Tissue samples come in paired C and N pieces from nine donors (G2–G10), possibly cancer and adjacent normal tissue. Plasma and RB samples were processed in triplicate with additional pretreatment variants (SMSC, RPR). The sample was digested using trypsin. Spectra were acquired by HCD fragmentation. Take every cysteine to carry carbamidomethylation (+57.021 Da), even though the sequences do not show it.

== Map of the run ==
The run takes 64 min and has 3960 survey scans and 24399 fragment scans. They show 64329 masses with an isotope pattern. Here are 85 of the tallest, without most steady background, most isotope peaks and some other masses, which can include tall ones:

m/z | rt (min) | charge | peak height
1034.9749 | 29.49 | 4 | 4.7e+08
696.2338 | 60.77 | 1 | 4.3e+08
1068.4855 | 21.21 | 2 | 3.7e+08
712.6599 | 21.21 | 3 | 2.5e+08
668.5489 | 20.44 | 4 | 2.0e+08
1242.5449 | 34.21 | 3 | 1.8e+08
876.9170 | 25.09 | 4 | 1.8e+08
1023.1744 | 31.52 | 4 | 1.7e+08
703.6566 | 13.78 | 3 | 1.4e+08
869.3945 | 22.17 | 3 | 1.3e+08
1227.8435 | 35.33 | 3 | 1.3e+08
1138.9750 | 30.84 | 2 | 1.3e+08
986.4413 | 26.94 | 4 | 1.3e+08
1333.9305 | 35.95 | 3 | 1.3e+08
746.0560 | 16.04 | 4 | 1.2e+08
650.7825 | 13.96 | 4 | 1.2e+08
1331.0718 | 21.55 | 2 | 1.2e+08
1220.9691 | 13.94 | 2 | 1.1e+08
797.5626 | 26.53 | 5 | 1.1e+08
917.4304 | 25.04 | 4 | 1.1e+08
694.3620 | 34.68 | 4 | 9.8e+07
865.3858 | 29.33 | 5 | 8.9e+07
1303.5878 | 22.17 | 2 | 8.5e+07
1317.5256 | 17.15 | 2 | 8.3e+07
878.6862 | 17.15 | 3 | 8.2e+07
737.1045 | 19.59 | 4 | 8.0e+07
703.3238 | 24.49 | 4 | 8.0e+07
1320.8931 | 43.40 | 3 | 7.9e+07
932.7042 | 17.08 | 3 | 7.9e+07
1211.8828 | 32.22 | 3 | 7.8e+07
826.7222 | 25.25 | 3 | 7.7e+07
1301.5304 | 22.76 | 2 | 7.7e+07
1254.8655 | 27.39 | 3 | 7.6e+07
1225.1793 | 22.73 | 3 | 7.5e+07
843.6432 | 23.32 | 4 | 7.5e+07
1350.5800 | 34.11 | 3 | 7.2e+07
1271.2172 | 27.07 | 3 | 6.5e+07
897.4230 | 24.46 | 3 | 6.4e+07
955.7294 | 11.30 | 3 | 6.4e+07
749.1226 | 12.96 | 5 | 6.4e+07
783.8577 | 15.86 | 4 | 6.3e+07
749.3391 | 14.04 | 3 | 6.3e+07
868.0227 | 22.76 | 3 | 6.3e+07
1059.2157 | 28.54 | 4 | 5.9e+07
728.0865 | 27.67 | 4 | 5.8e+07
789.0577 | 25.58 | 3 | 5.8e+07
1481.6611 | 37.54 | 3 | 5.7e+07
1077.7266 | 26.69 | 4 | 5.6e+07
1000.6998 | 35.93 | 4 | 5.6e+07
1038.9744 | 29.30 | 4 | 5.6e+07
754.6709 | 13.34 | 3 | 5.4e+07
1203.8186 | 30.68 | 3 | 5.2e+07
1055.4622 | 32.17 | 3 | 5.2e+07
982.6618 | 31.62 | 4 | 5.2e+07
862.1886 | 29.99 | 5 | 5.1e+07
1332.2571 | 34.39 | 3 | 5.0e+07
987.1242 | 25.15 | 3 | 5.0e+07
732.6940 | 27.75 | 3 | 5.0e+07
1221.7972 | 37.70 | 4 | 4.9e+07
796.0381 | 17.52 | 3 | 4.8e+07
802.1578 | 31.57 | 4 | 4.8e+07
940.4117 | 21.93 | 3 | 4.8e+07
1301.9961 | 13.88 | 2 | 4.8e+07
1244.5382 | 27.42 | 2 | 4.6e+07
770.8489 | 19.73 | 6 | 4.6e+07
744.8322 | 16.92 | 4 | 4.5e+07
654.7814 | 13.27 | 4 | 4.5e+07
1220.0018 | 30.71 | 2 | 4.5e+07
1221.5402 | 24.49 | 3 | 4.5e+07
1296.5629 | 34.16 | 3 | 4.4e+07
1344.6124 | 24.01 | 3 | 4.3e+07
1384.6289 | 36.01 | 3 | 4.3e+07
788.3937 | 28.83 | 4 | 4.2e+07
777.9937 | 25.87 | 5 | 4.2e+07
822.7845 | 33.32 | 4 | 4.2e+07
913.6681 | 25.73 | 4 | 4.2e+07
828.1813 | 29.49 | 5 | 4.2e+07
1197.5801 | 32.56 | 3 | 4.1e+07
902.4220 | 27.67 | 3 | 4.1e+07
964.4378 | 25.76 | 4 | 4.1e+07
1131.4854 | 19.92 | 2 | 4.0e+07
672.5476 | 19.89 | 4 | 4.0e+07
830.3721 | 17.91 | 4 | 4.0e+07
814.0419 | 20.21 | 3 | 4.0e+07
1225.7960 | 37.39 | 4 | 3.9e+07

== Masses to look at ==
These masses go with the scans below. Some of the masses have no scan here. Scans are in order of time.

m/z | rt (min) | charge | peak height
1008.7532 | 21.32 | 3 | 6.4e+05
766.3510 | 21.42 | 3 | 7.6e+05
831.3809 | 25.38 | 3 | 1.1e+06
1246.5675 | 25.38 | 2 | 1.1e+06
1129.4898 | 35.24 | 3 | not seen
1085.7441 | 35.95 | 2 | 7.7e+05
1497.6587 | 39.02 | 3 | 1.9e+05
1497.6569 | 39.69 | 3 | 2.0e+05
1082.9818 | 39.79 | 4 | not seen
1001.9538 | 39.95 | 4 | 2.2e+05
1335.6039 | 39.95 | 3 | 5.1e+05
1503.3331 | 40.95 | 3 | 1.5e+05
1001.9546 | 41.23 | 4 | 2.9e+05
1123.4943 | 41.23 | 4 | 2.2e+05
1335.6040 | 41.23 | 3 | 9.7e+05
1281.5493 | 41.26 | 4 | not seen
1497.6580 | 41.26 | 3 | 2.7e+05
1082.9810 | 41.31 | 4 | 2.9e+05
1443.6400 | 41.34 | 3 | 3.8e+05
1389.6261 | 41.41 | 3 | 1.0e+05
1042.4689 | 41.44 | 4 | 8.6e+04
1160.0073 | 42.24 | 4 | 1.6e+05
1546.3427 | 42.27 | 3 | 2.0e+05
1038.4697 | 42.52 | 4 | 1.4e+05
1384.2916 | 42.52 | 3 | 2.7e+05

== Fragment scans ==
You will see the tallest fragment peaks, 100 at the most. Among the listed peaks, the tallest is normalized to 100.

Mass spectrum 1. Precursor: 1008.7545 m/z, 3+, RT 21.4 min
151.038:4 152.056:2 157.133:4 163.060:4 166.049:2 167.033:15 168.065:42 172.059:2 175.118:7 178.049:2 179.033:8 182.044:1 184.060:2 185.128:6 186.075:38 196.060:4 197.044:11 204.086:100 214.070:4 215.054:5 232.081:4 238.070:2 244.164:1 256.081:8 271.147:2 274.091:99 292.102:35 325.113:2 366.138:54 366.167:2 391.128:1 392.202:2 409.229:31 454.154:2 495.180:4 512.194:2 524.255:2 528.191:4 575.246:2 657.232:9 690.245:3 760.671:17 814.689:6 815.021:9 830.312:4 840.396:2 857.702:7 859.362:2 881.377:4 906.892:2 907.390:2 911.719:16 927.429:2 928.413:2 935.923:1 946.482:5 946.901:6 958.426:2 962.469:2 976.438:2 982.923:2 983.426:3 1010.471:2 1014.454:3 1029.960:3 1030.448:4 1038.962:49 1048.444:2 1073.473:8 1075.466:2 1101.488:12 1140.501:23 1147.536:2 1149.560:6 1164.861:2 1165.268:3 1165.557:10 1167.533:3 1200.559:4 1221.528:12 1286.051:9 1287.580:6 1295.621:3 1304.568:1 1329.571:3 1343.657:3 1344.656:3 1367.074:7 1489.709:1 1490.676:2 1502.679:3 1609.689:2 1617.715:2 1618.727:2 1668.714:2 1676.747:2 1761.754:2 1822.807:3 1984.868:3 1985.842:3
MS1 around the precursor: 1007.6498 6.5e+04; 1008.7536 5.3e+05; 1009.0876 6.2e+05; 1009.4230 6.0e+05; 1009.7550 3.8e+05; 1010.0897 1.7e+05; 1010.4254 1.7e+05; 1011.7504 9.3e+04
Peptide: LAMGSDSQSVSSSSTQDPHR plus O-linked sugar of composition HexNAc1Hex1NeuAc2 (+947.323 Da), site not determined
How sure: 0.90
Peaks accounted for: y1 175.118; y3 409.229; y4 524.255; y7 840.396; y8 927.429; y9 1014.454; y10 1101.488; y11 1200.559; y12 1287.580; y14 1502.679; y15 1617.715; y17 1761.754; y17^2+ 881.377; y18^2+ 946.901; b2 185.128; b6 575.246; b10 976.438; y3-NH3 392.202; b9-H2O 859.362; b10-H2O 958.426; a2 157.133; ox HexNAc-2H2O 168.065; ox HexNAc-H2O 186.075; ox HexNAc 204.086; ox NeuAc-H2O 274.091; ox NeuAc 292.102; ox HexHexNAc 366.138; ox HexHexNAcNeuAc 657.232; Y1^3+ 760.671; Y0^2+ 1038.962; Y1^2+ 1140.501; MGSD internal 391.128; y15 iso1 1618.727

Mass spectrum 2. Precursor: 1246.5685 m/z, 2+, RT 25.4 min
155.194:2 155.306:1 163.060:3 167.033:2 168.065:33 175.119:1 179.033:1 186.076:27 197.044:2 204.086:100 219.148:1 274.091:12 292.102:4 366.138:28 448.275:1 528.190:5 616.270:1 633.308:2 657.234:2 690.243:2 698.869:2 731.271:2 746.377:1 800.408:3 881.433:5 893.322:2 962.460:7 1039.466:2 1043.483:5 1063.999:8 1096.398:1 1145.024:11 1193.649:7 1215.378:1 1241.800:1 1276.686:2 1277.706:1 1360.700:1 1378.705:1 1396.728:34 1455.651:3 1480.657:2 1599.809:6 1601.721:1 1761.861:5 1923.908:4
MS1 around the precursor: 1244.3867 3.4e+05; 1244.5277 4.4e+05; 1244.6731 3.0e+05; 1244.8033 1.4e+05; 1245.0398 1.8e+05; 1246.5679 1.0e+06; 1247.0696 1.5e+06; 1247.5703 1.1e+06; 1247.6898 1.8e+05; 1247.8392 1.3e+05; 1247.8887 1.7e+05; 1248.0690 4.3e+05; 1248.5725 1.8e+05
Peptide: VFGSQNLTTVK plus an N-glycan near 1298 Da; its composition is open
How sure: 0.90
Peaks accounted for: y4 448.275; b6 633.308; b7 746.377; b6-NH3 616.270; a2 219.148; ox HexNAc-2H2O 168.065; ox HexNAc-H2O 186.076; ox HexNAc 204.086; ox HexHexNAc 366.138; ox Hex2HexNAc 528.190; Y1^2+ 698.869; Y2^2+ 800.408; Y3^2+ 881.433; Y4^2+ 962.460; Y5^2+ 1043.483; Y0 1193.649; Y1 1396.728; Y2 1599.809; Y3 1761.861; Y4 1923.908

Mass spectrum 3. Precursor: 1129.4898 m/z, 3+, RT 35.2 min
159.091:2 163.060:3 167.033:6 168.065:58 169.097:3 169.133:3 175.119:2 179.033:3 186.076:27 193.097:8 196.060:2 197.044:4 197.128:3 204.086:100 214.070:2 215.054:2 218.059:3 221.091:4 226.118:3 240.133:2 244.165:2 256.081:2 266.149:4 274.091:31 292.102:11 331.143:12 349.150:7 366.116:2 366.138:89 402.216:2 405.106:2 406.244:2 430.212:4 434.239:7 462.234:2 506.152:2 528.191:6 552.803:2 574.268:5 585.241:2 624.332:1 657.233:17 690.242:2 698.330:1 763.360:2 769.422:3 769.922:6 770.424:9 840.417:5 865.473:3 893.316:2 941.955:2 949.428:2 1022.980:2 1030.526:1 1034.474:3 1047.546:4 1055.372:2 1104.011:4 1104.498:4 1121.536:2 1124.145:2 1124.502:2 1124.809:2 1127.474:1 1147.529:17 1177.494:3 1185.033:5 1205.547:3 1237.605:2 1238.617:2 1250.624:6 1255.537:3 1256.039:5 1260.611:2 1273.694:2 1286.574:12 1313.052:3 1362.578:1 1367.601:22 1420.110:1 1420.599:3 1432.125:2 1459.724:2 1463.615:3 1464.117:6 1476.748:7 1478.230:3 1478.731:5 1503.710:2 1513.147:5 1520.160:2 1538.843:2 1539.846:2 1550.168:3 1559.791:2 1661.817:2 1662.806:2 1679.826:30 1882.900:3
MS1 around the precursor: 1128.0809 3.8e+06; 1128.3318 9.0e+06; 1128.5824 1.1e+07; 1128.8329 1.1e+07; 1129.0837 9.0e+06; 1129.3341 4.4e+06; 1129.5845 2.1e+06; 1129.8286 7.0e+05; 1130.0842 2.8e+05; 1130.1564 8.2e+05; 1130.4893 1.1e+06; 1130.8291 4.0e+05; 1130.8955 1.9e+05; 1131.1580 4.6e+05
Peptide: CGLVPVLAENYNK with an N-glycan of about 1908 Da, composition not settled, taking the precursor as the M+2 isotope peak
How sure: 0.90
Peaks accounted for: y9 1047.546; b2 218.059; b3 331.143; b4 430.212; y9-NH3 1030.526; a4 402.216; ox HexNAc-2H2O 168.065; ox HexNAc-H2O 186.076; ox HexNAc 204.086; ox HexHexNAc 366.138; ox Hex2HexNAc 528.191; Y1^2+ 840.417; Y2^2+ 941.955; Y3^2+ 1022.980; Y4^2+ 1104.011; Y5^2+ 1185.033; Y0 1476.748; Y1 1679.826; Y2 1882.900; VP-CO internal 169.133; VP internal 197.128; PVLAEN internal 624.332

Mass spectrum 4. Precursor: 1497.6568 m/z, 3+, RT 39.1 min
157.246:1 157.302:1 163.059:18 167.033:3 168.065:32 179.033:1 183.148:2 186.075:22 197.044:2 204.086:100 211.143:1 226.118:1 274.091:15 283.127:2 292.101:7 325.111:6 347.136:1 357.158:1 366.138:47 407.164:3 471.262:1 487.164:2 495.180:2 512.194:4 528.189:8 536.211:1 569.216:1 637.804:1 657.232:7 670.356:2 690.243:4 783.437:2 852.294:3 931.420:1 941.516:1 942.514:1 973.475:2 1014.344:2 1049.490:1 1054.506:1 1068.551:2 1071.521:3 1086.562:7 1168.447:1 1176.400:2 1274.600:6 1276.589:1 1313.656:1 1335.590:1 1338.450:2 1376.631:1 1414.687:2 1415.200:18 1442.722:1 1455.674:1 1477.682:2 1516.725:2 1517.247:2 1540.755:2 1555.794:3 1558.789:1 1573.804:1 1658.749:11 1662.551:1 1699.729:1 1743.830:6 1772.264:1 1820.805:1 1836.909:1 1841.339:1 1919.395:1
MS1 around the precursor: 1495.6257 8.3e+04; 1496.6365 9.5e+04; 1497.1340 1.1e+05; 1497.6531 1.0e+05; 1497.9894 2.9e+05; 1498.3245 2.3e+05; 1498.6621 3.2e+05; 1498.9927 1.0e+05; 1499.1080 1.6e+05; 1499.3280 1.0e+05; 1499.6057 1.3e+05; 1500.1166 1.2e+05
Peptide: none found

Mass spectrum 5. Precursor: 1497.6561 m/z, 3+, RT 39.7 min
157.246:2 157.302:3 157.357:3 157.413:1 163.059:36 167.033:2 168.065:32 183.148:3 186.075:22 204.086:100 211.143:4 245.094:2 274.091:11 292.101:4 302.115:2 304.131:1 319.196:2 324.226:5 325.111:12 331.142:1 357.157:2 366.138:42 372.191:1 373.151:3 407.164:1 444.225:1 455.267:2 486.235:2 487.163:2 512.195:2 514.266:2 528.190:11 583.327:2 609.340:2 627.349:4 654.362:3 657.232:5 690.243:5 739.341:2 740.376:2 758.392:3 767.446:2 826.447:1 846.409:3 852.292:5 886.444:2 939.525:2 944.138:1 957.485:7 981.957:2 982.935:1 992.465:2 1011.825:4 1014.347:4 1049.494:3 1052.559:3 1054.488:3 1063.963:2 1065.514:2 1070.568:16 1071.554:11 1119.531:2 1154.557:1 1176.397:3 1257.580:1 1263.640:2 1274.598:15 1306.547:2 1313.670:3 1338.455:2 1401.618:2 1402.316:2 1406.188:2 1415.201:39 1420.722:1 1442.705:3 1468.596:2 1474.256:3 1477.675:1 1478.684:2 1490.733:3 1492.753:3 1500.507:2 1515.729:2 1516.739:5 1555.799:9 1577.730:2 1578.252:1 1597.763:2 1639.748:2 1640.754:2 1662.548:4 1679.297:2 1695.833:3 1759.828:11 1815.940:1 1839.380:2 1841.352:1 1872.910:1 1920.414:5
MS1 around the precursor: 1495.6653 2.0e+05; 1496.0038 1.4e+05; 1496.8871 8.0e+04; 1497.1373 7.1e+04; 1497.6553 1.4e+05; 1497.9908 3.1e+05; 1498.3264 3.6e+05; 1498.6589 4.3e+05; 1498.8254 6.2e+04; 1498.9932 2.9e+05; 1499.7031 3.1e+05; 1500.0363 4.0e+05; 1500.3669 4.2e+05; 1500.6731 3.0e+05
Peptide: MATPLLMQALPM[Oxidation]GALPQGPMQNATK carrying about 1865 Da of N-glycan of unsettled composition
How sure: 0.90
Peaks accounted for: y3 319.196; y8 846.409; b3 304.131; b5 514.266; b6 627.349; b7 758.392; b8 886.444; b9 957.485; b10 1070.568; b14 1442.705; b15 1555.799; y10-NH3 1054.488; y15-CH4SO 1492.753; b6-H2O 609.340; b7-H2O 740.376; b10-H2O 1052.559; ox HexNAc-2H2O 168.065; ox HexNAc-H2O 186.075; ox HexNAc 204.086; ox HexHexNAc 366.138; ox Hex2HexNAc 528.190; Y3^3+ 1065.514; Y4^3+ 1119.531; Y0^2+ 1313.670; Y1^2+ 1415.201; Y2^2+ 1516.739; Y3^2+ 1597.763; Y5^2+ 1759.828; PL-CO internal 183.148; PL internal 211.143; PM[Oxidation] internal 245.094; PM[Oxidation]G internal 302.115; PLL internal 324.226; MQA internal 331.142; PMQ internal 357.157; PM[Oxidation]GA internal 373.151; LMQA internal 444.225; PLLM internal 455.267; PM[Oxidation]GAL internal 486.235; PLLMQ internal 583.327; PLLMQA internal 654.362

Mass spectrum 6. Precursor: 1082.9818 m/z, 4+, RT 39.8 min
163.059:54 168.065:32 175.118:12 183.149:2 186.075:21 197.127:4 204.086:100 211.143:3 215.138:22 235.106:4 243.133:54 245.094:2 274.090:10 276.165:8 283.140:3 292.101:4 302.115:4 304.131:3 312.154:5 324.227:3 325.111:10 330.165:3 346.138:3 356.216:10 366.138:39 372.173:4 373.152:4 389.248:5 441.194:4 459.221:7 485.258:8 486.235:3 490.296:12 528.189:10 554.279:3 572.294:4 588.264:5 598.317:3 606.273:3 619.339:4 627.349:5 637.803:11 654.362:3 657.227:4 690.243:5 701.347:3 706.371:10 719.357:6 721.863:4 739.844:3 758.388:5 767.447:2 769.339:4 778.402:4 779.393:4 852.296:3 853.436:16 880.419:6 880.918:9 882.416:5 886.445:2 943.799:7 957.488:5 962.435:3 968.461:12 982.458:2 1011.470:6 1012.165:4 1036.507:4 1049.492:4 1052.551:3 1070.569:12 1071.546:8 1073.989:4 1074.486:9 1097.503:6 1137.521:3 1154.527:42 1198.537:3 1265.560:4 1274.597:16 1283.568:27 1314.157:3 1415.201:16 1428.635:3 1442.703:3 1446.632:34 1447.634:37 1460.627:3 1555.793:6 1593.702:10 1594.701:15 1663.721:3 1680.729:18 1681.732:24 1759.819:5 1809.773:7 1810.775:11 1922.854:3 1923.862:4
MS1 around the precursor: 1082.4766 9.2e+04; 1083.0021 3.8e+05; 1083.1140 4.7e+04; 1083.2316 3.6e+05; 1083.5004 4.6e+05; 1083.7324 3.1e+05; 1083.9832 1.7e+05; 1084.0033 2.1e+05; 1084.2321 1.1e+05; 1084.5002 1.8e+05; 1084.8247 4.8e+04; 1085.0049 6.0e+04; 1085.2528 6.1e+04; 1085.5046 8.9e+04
Peptide: MATPLLMQALPM[Oxidation]GALPQGPMQNATK with an N-glycan of about 1703 Da, composition not settled
How sure: 0.90
Peaks accounted for: b3 304.131; b6 627.349; b7 758.388; b8 886.445; b9 957.488; b10 1070.569; b14 1442.703; b15 1555.793; b10-H2O 1052.551; ox HexNAc-2H2O 168.065; ox HexNAc-H2O 186.075; ox HexNAc 204.086; ox HexHexNAc 366.138; ox Hex2HexNAc 528.189; Y5^4+ 880.419; Y1^3+ 943.799; Y1^2+ 1415.201; Y5^2+ 1759.819; PQG internal 283.140; PM[Oxidation]G internal 302.115; PLL internal 324.227; PM[Oxidation]GA internal 373.152; PM[Oxidation]GAL internal 486.235; PLLMQA internal 654.362

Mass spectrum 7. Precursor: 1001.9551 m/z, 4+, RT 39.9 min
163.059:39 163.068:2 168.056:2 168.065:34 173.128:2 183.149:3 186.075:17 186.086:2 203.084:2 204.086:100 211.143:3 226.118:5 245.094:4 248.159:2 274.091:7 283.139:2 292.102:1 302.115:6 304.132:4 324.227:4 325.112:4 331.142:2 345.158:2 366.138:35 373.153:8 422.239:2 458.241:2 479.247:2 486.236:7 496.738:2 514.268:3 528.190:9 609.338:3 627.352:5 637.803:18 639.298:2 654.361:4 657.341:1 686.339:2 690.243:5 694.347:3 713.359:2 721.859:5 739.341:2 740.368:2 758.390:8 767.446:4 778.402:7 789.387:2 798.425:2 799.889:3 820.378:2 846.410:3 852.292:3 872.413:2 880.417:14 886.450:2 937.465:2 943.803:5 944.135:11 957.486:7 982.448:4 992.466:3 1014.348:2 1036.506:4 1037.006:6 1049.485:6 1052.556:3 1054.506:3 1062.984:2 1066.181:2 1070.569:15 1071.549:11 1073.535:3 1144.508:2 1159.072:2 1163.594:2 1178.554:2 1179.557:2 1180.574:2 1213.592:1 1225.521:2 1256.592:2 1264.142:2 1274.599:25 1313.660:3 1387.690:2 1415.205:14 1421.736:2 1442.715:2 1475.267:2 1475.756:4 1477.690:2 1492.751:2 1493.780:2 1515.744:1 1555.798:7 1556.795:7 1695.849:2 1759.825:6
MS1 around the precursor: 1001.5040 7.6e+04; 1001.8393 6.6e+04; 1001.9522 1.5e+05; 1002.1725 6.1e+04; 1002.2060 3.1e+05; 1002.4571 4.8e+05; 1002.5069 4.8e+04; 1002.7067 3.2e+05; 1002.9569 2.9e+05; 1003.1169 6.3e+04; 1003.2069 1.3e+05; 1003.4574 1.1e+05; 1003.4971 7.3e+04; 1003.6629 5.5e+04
Peptide: MATPLLMQALPM[Oxidation]GALPQGPMQNATK, glycosylated (about 1378 Da of glycan, composition uncertain)
How sure: 0.90
Peaks accounted for: y2 248.159; y7 789.387; y8 846.410; b2 203.084; b3 304.132; b5 514.268; b6 627.352; b7 758.390; b8 886.450; b9 957.486; b10 1070.569; b14 1442.715; b15 1555.798; y15-CH4SO 1492.751; b6-H2O 609.338; b10-H2O 1052.556; ox HexNAc-2H2O 168.065; ox HexNAc-H2O 186.075; ox HexNAc 204.086; ox HexHexNAc 366.138; ox Hex2HexNAc 528.190; Y5^4+ 880.417; Y1^3+ 943.803; Y0^2+ 1313.660; Y1^2+ 1415.205; Y5^2+ 1759.825; PL-CO internal 183.149; QG internal 186.086; PL internal 211.143; PQ internal 226.118; PM[Oxidation] internal 245.094; PQG internal 283.139; PM[Oxidation]G internal 302.115; PLL internal 324.227; MQA internal 331.142; PM[Oxidation]GA internal 373.153; PM[Oxidation]GAL internal 486.236; PLLMQA internal 654.361; Y1^3+ iso1 944.135; b15 iso1 1556.795

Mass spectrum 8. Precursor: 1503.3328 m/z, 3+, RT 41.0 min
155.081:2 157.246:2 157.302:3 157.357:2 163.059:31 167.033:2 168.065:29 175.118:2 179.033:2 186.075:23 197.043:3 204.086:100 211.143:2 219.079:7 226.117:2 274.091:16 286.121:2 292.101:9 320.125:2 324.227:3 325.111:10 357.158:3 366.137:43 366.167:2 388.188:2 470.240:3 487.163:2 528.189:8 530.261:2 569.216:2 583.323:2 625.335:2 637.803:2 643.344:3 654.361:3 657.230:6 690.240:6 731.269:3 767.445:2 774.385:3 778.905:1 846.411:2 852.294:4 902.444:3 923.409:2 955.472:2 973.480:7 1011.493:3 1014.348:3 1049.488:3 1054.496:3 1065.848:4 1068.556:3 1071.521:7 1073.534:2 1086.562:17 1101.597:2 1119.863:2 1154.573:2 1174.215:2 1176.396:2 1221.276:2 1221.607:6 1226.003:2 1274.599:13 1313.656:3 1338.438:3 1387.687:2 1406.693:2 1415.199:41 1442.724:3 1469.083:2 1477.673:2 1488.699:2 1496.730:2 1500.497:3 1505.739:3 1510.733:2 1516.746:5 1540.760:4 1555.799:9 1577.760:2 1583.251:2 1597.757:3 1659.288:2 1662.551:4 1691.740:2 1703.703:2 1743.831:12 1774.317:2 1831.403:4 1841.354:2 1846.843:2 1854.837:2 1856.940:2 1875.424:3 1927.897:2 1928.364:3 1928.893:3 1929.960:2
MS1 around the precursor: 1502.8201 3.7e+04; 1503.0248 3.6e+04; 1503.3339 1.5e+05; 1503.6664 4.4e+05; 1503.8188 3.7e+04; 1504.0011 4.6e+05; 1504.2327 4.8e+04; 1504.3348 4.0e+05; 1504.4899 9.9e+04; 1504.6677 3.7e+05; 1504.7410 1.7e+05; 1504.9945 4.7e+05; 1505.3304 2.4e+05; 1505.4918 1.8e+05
Peptide: M[Oxidation]ATPLLMQALPMGALPQGPMQNATK plus an N-glycan near 1882 Da; its composition is open
How sure: 0.90
Peaks accounted for: y8 846.411; y10 1071.521; y15 1540.760; b2 219.079; b3 320.125; b5 530.261; b6 643.344; b7 774.385; b8 902.444; b9 973.480; b10 1086.562; b14 1442.724; b15 1555.799; y10-NH3 1054.496; b2-CH4SO 155.081; b6-H2O 625.335; b9-H2O 955.472; b10-H2O 1068.556; ox HexNAc-2H2O 168.065; ox HexNAc-H2O 186.075; ox HexNAc 204.086; ox NeuAc-H2O 274.091; ox NeuAc 292.101; ox HexHexNAc 366.137; ox Hex2HexNAc 528.189; ox HexHexNAcNeuAc 657.230; Y2^3+ 1011.493; Y0^2+ 1313.656; Y1^2+ 1415.199; Y2^2+ 1516.746; Y3^2+ 1597.757; PL internal 211.143; PQ internal 226.117; PMG internal 286.121; PLL internal 324.227; PMQ internal 357.158; PMGAL internal 470.240; PLLMQ internal 583.323; PLLMQA internal 654.361

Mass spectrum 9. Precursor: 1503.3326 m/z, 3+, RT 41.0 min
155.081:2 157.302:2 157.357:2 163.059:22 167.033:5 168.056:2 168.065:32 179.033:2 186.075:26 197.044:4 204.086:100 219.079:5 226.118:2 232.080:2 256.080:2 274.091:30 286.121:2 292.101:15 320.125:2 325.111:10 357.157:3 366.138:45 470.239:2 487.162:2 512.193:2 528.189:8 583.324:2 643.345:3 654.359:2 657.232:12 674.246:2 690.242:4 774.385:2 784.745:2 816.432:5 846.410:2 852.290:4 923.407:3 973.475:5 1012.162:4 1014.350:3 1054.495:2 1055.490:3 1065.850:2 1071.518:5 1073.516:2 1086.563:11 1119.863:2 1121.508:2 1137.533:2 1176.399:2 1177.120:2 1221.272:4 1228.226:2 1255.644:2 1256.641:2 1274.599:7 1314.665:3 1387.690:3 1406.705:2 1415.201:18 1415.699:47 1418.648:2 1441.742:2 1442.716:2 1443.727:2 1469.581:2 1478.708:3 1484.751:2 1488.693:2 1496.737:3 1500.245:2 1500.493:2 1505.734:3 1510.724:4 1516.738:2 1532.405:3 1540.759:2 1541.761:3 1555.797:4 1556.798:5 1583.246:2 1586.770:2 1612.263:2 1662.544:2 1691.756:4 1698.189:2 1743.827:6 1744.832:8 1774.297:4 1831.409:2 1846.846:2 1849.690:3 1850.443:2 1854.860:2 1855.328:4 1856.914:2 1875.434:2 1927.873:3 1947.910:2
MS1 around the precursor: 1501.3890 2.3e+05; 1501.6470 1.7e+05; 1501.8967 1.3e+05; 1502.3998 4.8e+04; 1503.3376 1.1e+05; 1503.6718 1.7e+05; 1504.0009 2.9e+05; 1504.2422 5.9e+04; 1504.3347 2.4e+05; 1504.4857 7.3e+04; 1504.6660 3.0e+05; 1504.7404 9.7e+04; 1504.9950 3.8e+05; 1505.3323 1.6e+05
Peptide: M[Oxidation]ATPLLMQALPMGALPQGPMQNATK plus an N-glycan near 1882 Da; its composition is open
How sure: 0.90
Peaks accounted for: y8 846.410; y10 1071.518; y12 1255.644; y15 1540.759; b2 219.079; b3 320.125; b6 643.345; b7 774.385; b9 973.475; b10 1086.563; b12 1314.665; b14 1442.716; b15 1555.797; y10-NH3 1054.495; b2-CH4SO 155.081; ox HexNAc-2H2O 168.065; ox HexNAc-H2O 186.075; ox HexNAc 204.086; ox NeuAc-H2O 274.091; ox NeuAc 292.101; ox HexHexNAc 366.138; ox HexHexNAcFuc 512.193; ox Hex2HexNAc 528.189; ox HexHexNAcNeuAc 657.232; Y1^2+ 1415.201; Y2^2+ 1516.738; PQ internal 226.118; PMG internal 286.121; PMQ internal 357.157; PMGAL internal 470.239; PLLMQ internal 583.324; PLLMQA internal 654.359; y12 iso1 1256.641; Y1^2+ iso1 1415.699; b14 iso1 1443.727; y15 iso1 1541.761; b15 iso1 1556.798

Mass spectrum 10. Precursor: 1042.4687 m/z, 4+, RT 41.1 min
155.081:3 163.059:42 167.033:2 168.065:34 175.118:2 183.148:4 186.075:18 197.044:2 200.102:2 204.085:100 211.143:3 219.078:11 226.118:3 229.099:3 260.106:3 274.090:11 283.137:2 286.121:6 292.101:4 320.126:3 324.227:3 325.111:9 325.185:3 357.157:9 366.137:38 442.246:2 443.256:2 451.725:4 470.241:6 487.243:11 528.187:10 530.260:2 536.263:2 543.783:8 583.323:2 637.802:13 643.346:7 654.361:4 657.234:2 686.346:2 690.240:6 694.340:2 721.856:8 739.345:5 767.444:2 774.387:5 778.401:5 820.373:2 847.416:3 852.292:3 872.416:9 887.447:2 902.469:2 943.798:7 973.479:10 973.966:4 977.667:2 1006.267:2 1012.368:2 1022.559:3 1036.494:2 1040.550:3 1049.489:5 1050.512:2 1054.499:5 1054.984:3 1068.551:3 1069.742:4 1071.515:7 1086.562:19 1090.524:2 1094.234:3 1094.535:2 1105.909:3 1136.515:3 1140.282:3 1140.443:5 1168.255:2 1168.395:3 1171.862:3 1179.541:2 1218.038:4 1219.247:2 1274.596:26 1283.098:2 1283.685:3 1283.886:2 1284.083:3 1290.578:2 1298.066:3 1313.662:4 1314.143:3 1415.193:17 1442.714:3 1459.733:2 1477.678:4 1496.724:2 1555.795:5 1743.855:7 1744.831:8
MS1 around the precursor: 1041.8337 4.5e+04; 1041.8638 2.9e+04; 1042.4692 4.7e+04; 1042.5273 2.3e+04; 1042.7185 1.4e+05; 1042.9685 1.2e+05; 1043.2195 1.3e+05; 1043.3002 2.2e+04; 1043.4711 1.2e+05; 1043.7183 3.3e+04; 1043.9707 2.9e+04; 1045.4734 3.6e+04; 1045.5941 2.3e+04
Peptide: M[Oxidation]ATPLLMQALPMGALPQGPMQNATK, glycosylated (about 1541 Da of glycan, composition uncertain)
How sure: 0.90
Peaks accounted for: y10 1071.515; y10^2+ 536.263; b2 219.078; b3 320.126; b5 530.260; b6 643.346; b7 774.387; b9 973.479; b10 1086.562; b14 1442.714; b15 1555.795; y10-NH3 1054.499; b2-CH4SO 155.081; b10-CH4SO 1022.559; b10-H2O 1068.551; ox HexNAc-2H2O 168.065; ox HexNAc-H2O 186.075; ox HexNAc 204.085; ox HexHexNAc 366.137; ox Hex2HexNAc 528.187; Y1^3+ 943.798; Y0^2+ 1313.662; Y1^2+ 1415.193; PL-CO internal 183.148; QA internal 200.102; PL internal 211.143; PQ internal 226.118; PM internal 229.099; MQ internal 260.106; PQG internal 283.137; PMG internal 286.121; PLL internal 324.227; PMQ internal 357.157; PMGAL internal 470.241; PLLMQ internal 583.323; PLLMQA internal 654.361

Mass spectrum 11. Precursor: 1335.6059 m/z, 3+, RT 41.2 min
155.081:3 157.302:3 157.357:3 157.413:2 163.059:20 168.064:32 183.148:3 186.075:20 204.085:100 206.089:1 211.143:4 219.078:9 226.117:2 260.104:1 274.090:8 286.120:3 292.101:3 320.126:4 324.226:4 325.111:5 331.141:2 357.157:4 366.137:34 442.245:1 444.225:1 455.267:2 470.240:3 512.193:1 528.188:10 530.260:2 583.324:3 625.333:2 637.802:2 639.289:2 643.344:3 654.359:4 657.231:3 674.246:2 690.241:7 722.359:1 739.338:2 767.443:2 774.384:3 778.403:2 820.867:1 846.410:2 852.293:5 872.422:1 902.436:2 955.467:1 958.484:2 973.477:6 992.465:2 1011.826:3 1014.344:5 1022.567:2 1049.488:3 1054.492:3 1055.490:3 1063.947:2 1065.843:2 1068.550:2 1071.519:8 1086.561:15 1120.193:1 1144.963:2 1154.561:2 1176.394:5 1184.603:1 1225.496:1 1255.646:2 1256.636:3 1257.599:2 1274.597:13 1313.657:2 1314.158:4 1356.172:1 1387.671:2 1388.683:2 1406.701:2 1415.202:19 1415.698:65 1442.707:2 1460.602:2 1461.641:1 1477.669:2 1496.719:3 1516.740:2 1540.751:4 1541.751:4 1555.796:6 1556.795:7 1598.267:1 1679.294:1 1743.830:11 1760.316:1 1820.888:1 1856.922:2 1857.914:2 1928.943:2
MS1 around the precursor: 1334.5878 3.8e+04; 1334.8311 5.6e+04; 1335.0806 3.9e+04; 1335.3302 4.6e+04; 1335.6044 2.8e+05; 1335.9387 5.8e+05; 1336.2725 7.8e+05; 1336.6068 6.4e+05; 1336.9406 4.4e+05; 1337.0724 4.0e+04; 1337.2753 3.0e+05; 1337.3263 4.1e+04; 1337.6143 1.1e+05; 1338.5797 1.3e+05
Peptide: M[Oxidation]ATPLLMQALPMGALPQGPMQNATK plus an N-glycan near 1378 Da; its composition is open
How sure: 0.90
Peaks accounted for: y8 846.410; y10 1071.519; y11 1184.603; y12 1255.646; y14^2+ 722.359; y15 1540.751; b2 219.078; b3 320.126; b5 530.260; b6 643.344; b7 774.384; b8 902.436; b9 973.477; b10 1086.561; b14 1442.707; b15 1555.796; y10-NH3 1054.492; b2-CH4SO 155.081; b6-H2O 625.333; b9-H2O 955.467; b10-CH4SO 1022.567; b10-H2O 1068.550; b18-NH3 1820.888; ox HexNAc-2H2O 168.064; ox HexNAc-H2O 186.075; ox HexNAc 204.085; ox HexHexNAc 366.137; ox Hex2HexNAc 528.188; Y0^2+ 1313.657; Y1^2+ 1415.202; Y2^2+ 1516.740; PL-CO internal 183.148; PL internal 211.143; PQ internal 226.117; MQ internal 260.104; PMG internal 286.120; PLL internal 324.226; MQA internal 331.141; PMQ internal 357.157; LMQA internal 444.225; PLLM internal 455.267; PMGAL internal 470.240; PLLMQ internal 583.324; PQGPMQ internal 639.289; PLLMQA internal 654.359; y10-NH3 iso1 1055.490; Y0^2+ iso1 1314.158; y15 iso1 1541.751; b15 iso1 1556.795

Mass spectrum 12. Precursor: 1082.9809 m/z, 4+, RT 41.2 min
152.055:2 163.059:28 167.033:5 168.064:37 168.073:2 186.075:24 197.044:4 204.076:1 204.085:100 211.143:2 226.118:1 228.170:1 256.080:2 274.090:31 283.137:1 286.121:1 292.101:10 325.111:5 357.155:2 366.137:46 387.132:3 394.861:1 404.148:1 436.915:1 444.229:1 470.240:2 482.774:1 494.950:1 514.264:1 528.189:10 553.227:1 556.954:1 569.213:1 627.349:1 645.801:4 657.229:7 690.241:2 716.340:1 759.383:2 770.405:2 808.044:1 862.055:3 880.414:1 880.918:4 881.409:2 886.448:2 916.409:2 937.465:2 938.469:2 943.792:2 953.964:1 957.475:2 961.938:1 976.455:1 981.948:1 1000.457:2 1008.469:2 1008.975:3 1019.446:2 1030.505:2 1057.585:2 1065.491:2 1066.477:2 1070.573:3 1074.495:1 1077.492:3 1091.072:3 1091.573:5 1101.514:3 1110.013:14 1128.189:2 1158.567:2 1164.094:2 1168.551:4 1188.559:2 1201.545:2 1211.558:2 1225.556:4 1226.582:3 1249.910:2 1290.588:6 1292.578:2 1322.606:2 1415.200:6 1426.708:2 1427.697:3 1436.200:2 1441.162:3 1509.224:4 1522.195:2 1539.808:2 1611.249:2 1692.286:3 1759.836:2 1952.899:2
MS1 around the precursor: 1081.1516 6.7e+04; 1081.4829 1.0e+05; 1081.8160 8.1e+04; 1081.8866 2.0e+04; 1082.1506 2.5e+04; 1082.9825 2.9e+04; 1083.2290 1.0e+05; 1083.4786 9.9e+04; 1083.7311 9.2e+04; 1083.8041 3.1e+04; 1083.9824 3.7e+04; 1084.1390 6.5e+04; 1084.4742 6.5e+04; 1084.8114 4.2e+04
Peptide: MATPLLMQALPMGALPQGPM[Oxidation]QNATK carrying about 1703 Da of N-glycan of unsettled composition
How sure: 0.90
Peaks accounted for: b5 514.264; b6 627.349; b8 886.448; b9 957.475; b10 1070.573; b14 1426.708; b15 1539.808; b3-H2O 286.121; ox HexNAc-2H2O 168.064; ox HexNAc-H2O 186.075; ox HexNAc 204.085; ox HexHexNAc 366.137; ox Hex2HexNAc 528.189; Y5^4+ 880.414; Y1^3+ 943.792; Y1^2+ 1415.200; Y5^2+ 1759.836; PL internal 211.143; PQ internal 226.118; PQG internal 283.137; PMGA internal 357.155; PMGAL internal 470.240

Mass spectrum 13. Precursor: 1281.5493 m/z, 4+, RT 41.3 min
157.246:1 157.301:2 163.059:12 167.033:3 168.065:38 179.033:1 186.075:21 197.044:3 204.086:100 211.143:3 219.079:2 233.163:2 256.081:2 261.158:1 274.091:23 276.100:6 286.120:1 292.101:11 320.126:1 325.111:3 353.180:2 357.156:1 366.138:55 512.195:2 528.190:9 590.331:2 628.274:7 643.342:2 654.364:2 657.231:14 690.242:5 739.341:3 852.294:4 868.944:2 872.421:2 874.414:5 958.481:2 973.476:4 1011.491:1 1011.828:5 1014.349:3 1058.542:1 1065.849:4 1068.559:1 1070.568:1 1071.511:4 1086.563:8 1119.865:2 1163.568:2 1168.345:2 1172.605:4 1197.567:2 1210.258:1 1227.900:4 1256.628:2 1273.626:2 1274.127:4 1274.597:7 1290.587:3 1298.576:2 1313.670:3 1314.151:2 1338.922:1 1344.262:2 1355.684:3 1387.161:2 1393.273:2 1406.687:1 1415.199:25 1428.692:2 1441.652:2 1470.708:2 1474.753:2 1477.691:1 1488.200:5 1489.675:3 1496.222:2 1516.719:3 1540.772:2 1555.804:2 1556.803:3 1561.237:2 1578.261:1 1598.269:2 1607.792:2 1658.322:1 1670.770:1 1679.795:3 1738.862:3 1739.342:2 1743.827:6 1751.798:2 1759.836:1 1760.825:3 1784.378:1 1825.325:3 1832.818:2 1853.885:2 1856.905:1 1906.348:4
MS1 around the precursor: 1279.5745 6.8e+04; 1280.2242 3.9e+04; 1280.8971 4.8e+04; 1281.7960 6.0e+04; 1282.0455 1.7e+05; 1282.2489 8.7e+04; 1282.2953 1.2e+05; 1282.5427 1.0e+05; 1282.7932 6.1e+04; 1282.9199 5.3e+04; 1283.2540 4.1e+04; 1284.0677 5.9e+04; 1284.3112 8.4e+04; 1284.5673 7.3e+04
Peptide: M[Oxidation]ATPLLMQALPMGALPQGPMQNATK, glycosylated (about 2497 Da of glycan, composition uncertain)
How sure: 0.90
Peaks accounted for: y10 1071.511; y15 1540.772; b2 219.079; b3 320.126; b6 643.342; b9 973.476; b10 1086.563; b15 1555.804; b4-CH4SO 353.180; b10-H2O 1068.559; ox HexNAc-2H2O 168.065; ox HexNAc-H2O 186.075; ox HexNAc 204.086; ox HexHexNAc 366.138; ox HexHexNAcFuc 512.195; ox Hex2HexNAc 528.190; Y2^3+ 1011.491; Y0^2+ 1313.670; Y1^2+ 1415.199; Y2^2+ 1516.719; Y5^2+ 1759.836; PL internal 211.143; PMG internal 286.120; PMQ internal 357.156; PLLMQA internal 654.364; Y2^3+ iso1 1011.828; b15 iso1 1556.803

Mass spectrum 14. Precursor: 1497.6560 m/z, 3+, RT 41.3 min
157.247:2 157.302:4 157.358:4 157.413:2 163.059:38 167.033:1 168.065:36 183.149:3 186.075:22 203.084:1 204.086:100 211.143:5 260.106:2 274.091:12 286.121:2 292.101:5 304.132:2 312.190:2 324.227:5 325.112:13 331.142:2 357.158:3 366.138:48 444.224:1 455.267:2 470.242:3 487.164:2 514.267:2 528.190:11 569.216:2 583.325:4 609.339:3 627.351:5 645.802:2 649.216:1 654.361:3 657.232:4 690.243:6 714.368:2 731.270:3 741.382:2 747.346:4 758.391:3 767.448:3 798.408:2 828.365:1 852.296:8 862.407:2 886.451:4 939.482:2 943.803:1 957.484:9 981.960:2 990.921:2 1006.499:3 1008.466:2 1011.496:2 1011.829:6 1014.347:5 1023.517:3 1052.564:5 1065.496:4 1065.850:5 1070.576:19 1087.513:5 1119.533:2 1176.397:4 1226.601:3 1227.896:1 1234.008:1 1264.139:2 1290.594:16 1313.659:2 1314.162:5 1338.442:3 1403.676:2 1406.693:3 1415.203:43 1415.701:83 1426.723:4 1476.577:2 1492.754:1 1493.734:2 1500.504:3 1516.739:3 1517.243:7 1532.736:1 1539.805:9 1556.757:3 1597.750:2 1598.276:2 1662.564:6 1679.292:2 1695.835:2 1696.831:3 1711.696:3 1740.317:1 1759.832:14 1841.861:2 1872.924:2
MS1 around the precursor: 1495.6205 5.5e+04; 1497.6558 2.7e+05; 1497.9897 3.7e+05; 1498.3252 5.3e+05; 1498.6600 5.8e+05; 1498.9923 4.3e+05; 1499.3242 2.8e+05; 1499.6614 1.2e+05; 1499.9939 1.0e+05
Peptide: MATPLLMQALPMGALPQGPM[Oxidation]QNATK, glycosylated (about 1865 Da of glycan, composition uncertain)
How sure: 0.90
Peaks accounted for: y8 862.407; y10 1087.513; y15 1556.757; b2 203.084; b3 304.132; b5 514.267; b6 627.351; b7 758.391; b8 886.451; b9 957.484; b10 1070.576; b14 1426.723; b15 1539.805; y7-CH4SO 741.382; y8-CH4SO 798.408; y10-CH4SO 1023.517; y15-CH4SO 1492.754; b3-H2O 286.121; b6-H2O 609.339; b9-H2O 939.482; b10-H2O 1052.564; ox HexNAc-2H2O 168.065; ox HexNAc-H2O 186.075; ox HexNAc 204.086; ox HexHexNAc 366.138; ox Hex2HexNAc 528.190; Y1^3+ 943.803; Y2^3+ 1011.496; Y4^3+ 1119.533; Y0^2+ 1313.659; Y1^2+ 1415.203; Y2^2+ 1516.739; Y3^2+ 1597.750; Y5^2+ 1759.832; PL-CO internal 183.149; PL internal 211.143; MQ internal 260.106; TPL internal 312.190; PLL internal 324.227; MQA internal 331.142; PMGA internal 357.158; LMQA internal 444.224; PLLM internal 455.267; PMGAL internal 470.242; PLLMQ internal 583.325; PLLMQA internal 654.361; Y2^3+ iso1 1011.829; Y0^2+ iso1 1314.162; Y1^2+ iso1 1415.701; Y2^2+ iso1 1517.243

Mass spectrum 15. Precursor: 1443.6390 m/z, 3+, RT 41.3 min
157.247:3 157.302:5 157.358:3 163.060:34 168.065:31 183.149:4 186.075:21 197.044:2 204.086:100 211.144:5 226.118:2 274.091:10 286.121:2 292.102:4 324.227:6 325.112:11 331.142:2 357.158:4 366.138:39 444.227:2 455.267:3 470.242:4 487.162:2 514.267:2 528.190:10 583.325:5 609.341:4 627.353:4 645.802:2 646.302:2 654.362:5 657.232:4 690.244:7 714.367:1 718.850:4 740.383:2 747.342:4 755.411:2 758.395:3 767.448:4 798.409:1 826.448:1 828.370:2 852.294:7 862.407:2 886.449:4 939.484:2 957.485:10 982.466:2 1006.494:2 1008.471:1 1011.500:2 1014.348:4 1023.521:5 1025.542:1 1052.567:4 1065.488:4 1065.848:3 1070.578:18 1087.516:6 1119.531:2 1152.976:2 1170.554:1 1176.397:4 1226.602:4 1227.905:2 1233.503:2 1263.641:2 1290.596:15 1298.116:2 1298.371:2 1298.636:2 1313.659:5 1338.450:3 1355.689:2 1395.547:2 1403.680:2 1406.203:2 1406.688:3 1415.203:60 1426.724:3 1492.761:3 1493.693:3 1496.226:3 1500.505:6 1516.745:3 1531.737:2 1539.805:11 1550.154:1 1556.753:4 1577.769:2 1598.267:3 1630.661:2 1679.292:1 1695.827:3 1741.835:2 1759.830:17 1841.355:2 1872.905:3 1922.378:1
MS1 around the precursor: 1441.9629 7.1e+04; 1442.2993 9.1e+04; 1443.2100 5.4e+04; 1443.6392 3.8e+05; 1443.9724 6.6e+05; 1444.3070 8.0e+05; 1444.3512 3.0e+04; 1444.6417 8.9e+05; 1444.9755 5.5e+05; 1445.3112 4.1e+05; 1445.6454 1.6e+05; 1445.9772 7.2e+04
Peptide: MATPLLMQALPMGALPQGPM[Oxidation]QNATK, glycosylated (about 1703 Da of glycan, composition uncertain)
How sure: 0.90
Peaks accounted for: y8 862.407; y10 1087.516; y15 1556.753; b5 514.267; b6 627.353; b7 758.395; b8 886.449; b9 957.485; b10 1070.578; b13 1355.689; b14 1426.724; b15 1539.805; y8-CH4SO 798.409; y10-CH4SO 1023.521; y15-CH4SO 1492.761; b3-H2O 286.121; b6-H2O 609.341; b7-H2O 740.383; b9-H2O 939.484; b10-H2O 1052.567; ox HexNAc-2H2O 168.065; ox HexNAc-H2O 186.075; ox HexNAc 204.086; ox HexHexNAc 366.138; ox Hex2HexNAc 528.190; Y2^3+ 1011.500; Y4^3+ 1119.531; Y0^2+ 1313.659; Y1^2+ 1415.203; Y2^2+ 1516.745; Y5^2+ 1759.830; PL-CO internal 183.149; PL internal 211.144; PQ internal 226.118; PLL internal 324.227; MQA internal 331.142; PMGA internal 357.158; LMQA internal 444.227; PLLM internal 455.267; PMGAL internal 470.242; PLLMQ internal 583.325; PLLMQA internal 654.362

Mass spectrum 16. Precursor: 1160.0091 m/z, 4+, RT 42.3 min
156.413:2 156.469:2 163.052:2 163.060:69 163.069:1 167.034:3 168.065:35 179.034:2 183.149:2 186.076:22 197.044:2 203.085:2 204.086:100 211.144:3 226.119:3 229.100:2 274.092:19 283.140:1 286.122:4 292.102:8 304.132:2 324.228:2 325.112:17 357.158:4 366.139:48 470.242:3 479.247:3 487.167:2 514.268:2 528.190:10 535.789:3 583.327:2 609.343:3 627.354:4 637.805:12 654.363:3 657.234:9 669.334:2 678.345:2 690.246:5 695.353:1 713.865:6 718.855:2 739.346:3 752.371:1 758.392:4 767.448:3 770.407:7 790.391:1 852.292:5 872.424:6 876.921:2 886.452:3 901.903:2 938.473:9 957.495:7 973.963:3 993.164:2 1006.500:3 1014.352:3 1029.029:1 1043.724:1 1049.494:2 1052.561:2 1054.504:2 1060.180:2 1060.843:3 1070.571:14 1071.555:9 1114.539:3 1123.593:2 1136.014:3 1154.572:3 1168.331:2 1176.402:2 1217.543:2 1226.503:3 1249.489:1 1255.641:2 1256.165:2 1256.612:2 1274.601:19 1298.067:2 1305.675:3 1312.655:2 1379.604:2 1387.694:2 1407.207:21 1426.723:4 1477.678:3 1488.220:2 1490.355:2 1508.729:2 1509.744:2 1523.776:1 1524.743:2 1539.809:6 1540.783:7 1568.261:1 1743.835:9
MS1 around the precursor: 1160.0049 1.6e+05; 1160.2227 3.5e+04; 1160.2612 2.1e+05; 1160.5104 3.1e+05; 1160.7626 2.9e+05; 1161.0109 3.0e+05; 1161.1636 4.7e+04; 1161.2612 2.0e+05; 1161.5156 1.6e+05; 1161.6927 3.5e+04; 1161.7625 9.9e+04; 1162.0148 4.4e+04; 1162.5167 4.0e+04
Peptide: MATPLLMQALPMGALPQGPMQNATK plus an N-glycan near 2027 Da; its composition is open
How sure: 0.90
Peaks accounted for: y12 1255.641; y13 1312.655; b2 203.085; b3 304.132; b5 514.268; b6 627.354; b7 758.392; b8 886.452; b9 957.495; b10 1070.571; b14 1426.723; b15 1539.809; y10-NH3 1054.504; b3-H2O 286.122; b6-H2O 609.343; b10-H2O 1052.561; ox HexNAc-2H2O 168.065; ox HexNAc-H2O 186.076; ox HexNAc 204.086; ox HexHexNAc 366.139; ox Hex2HexNAc 528.190; Y1^3+ 938.473; Y3^3+ 1060.180; Y0^2+ 1305.675; Y1^2+ 1407.207; Y2^2+ 1508.729; PL-CO internal 183.149; PL internal 211.144; PQ internal 226.119; PM internal 229.100; PQG internal 283.140; PLL internal 324.228; PMQ internal 357.158; PMGAL internal 470.242; PLLMQ internal 583.327; PLLMQA internal 654.363

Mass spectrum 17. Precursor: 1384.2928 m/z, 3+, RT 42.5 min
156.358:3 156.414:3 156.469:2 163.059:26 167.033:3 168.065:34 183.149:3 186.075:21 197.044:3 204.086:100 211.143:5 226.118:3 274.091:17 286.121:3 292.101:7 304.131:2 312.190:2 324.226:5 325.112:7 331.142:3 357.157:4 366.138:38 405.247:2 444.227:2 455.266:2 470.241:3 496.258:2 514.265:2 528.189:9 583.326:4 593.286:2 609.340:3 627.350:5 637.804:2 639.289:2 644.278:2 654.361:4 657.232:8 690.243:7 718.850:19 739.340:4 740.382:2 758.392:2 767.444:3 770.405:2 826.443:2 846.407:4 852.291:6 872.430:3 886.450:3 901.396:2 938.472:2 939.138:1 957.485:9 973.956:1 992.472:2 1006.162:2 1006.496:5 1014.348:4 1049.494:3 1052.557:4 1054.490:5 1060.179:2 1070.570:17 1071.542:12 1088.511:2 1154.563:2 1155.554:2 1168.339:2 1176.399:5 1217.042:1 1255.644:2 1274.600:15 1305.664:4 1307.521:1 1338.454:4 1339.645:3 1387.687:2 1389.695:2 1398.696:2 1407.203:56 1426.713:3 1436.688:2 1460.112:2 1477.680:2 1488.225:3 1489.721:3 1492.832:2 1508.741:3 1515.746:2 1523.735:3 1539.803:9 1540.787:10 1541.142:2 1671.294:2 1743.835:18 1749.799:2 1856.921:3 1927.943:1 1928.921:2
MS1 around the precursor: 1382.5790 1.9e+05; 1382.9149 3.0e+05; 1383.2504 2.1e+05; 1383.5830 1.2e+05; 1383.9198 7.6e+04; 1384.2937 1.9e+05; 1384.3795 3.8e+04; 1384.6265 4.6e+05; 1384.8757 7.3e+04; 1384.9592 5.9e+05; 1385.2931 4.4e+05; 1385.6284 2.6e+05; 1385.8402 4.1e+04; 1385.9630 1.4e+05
Peptide: MATPLLMQALPMGALPQGPMQNATK carrying about 1541 Da of N-glycan of unsettled composition
How sure: 0.90
Peaks accounted for: y8 846.407; y12 1255.644; b3 304.131; b5 514.265; b6 627.350; b7 758.392; b8 886.450; b9 957.485; b10 1070.570; b14 1426.713; b15 1539.803; y10-NH3 1054.490; y15-NH3 1523.735; b3-H2O 286.121; b5-H2O 496.258; b6-H2O 609.340; b7-H2O 740.382; b10-H2O 1052.557; ox HexNAc-2H2O 168.065; ox HexNAc-H2O 186.075; ox HexNAc 204.086; ox HexHexNAc 366.138; ox Hex2HexNAc 528.189; Y1^3+ 938.472; Y2^3+ 1006.162; Y3^3+ 1060.179; Y0^2+ 1305.664; Y1^2+ 1407.203; Y2^2+ 1508.741; PL-CO internal 183.149; PL internal 211.143; PQ internal 226.118; TPL internal 312.190; PLL internal 324.226; MQA internal 331.142; PMQ internal 357.157; LMQA internal 444.227; PLLM internal 455.266; PMGAL internal 470.241; PLLMQ internal 583.326; PQGPMQ internal 639.289; PLLMQA internal 654.361; Y2^3+ iso1 1006.496

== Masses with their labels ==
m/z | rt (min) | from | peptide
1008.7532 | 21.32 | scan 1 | LAMGSDSQSVSSSSTQDPHR plus O-linked sugar of composition HexNAc1Hex1NeuAc2 (+947.323 Da), site not determined
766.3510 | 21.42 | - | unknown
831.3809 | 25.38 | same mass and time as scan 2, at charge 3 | VFGSQNLTTVK, glycosylated (about 1298 Da of glycan, composition uncertain)
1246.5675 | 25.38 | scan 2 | VFGSQNLTTVK plus an N-glycan near 1298 Da; its composition is open
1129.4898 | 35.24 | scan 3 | CGLVPVLAENYNK plus an N-glycan near 1908 Da; its composition is open, taking the precursor as the M+2 isotope peak
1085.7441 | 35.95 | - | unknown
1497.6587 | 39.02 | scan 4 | unknown
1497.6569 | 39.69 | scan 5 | MATPLLMQALPM[Oxidation]GALPQGPMQNATK, glycosylated (about 1865 Da of glycan, composition uncertain)
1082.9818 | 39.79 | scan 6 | MATPLLMQALPM[Oxidation]GALPQGPMQNATK with an N-glycan of about 1703 Da, composition not settled
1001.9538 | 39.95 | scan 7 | MATPLLMQALPM[Oxidation]GALPQGPMQNATK, glycosylated (about 1378 Da of glycan, composition uncertain)
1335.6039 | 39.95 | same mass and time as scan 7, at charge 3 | MATPLLMQALPM[Oxidation]GALPQGPMQNATK with an N-glycan of about 1378 Da, composition not settled
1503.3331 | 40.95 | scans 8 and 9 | M[Oxidation]ATPLLMQALPMGALPQGPMQNATK with an N-glycan of about 1882 Da, composition not settled
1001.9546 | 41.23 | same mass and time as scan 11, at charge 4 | M[Oxidation]ATPLLMQALPMGALPQGPMQNATK plus an N-glycan near 1378 Da; its composition is open
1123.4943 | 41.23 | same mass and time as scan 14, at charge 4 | MATPLLMQALPMGALPQGPM[Oxidation]QNATK plus an N-glycan near 1865 Da; its composition is open
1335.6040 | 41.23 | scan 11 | M[Oxidation]ATPLLMQALPMGALPQGPMQNATK, glycosylated (about 1378 Da of glycan, composition uncertain)
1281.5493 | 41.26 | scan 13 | M[Oxidation]ATPLLMQALPMGALPQGPMQNATK plus an N-glycan near 2497 Da; its composition is open
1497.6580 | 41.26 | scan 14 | MATPLLMQALPMGALPQGPM[Oxidation]QNATK carrying about 1865 Da of N-glycan of unsettled composition
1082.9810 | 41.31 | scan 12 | MATPLLMQALPMGALPQGPM[Oxidation]QNATK carrying about 1703 Da of N-glycan of unsettled composition
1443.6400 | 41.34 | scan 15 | MATPLLMQALPMGALPQGPM[Oxidation]QNATK carrying about 1703 Da of N-glycan of unsettled composition
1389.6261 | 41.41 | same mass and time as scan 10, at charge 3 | M[Oxidation]ATPLLMQALPMGALPQGPMQNATK plus an N-glycan near 1541 Da; its composition is open
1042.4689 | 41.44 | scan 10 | M[Oxidation]ATPLLMQALPMGALPQGPMQNATK with an N-glycan of about 1541 Da, composition not settled
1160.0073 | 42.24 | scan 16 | MATPLLMQALPMGALPQGPMQNATK with an N-glycan of about 2027 Da, composition not settled
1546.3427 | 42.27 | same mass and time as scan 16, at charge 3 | MATPLLMQALPMGALPQGPMQNATK with an N-glycan of about 2027 Da, composition not settled
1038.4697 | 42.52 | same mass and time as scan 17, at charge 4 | MATPLLMQALPMGALPQGPMQNATK carrying about 1541 Da of N-glycan of unsettled composition
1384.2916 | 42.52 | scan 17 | MATPLLMQALPMGALPQGPMQNATK carrying about 1541 Da of N-glycan of unsettled composition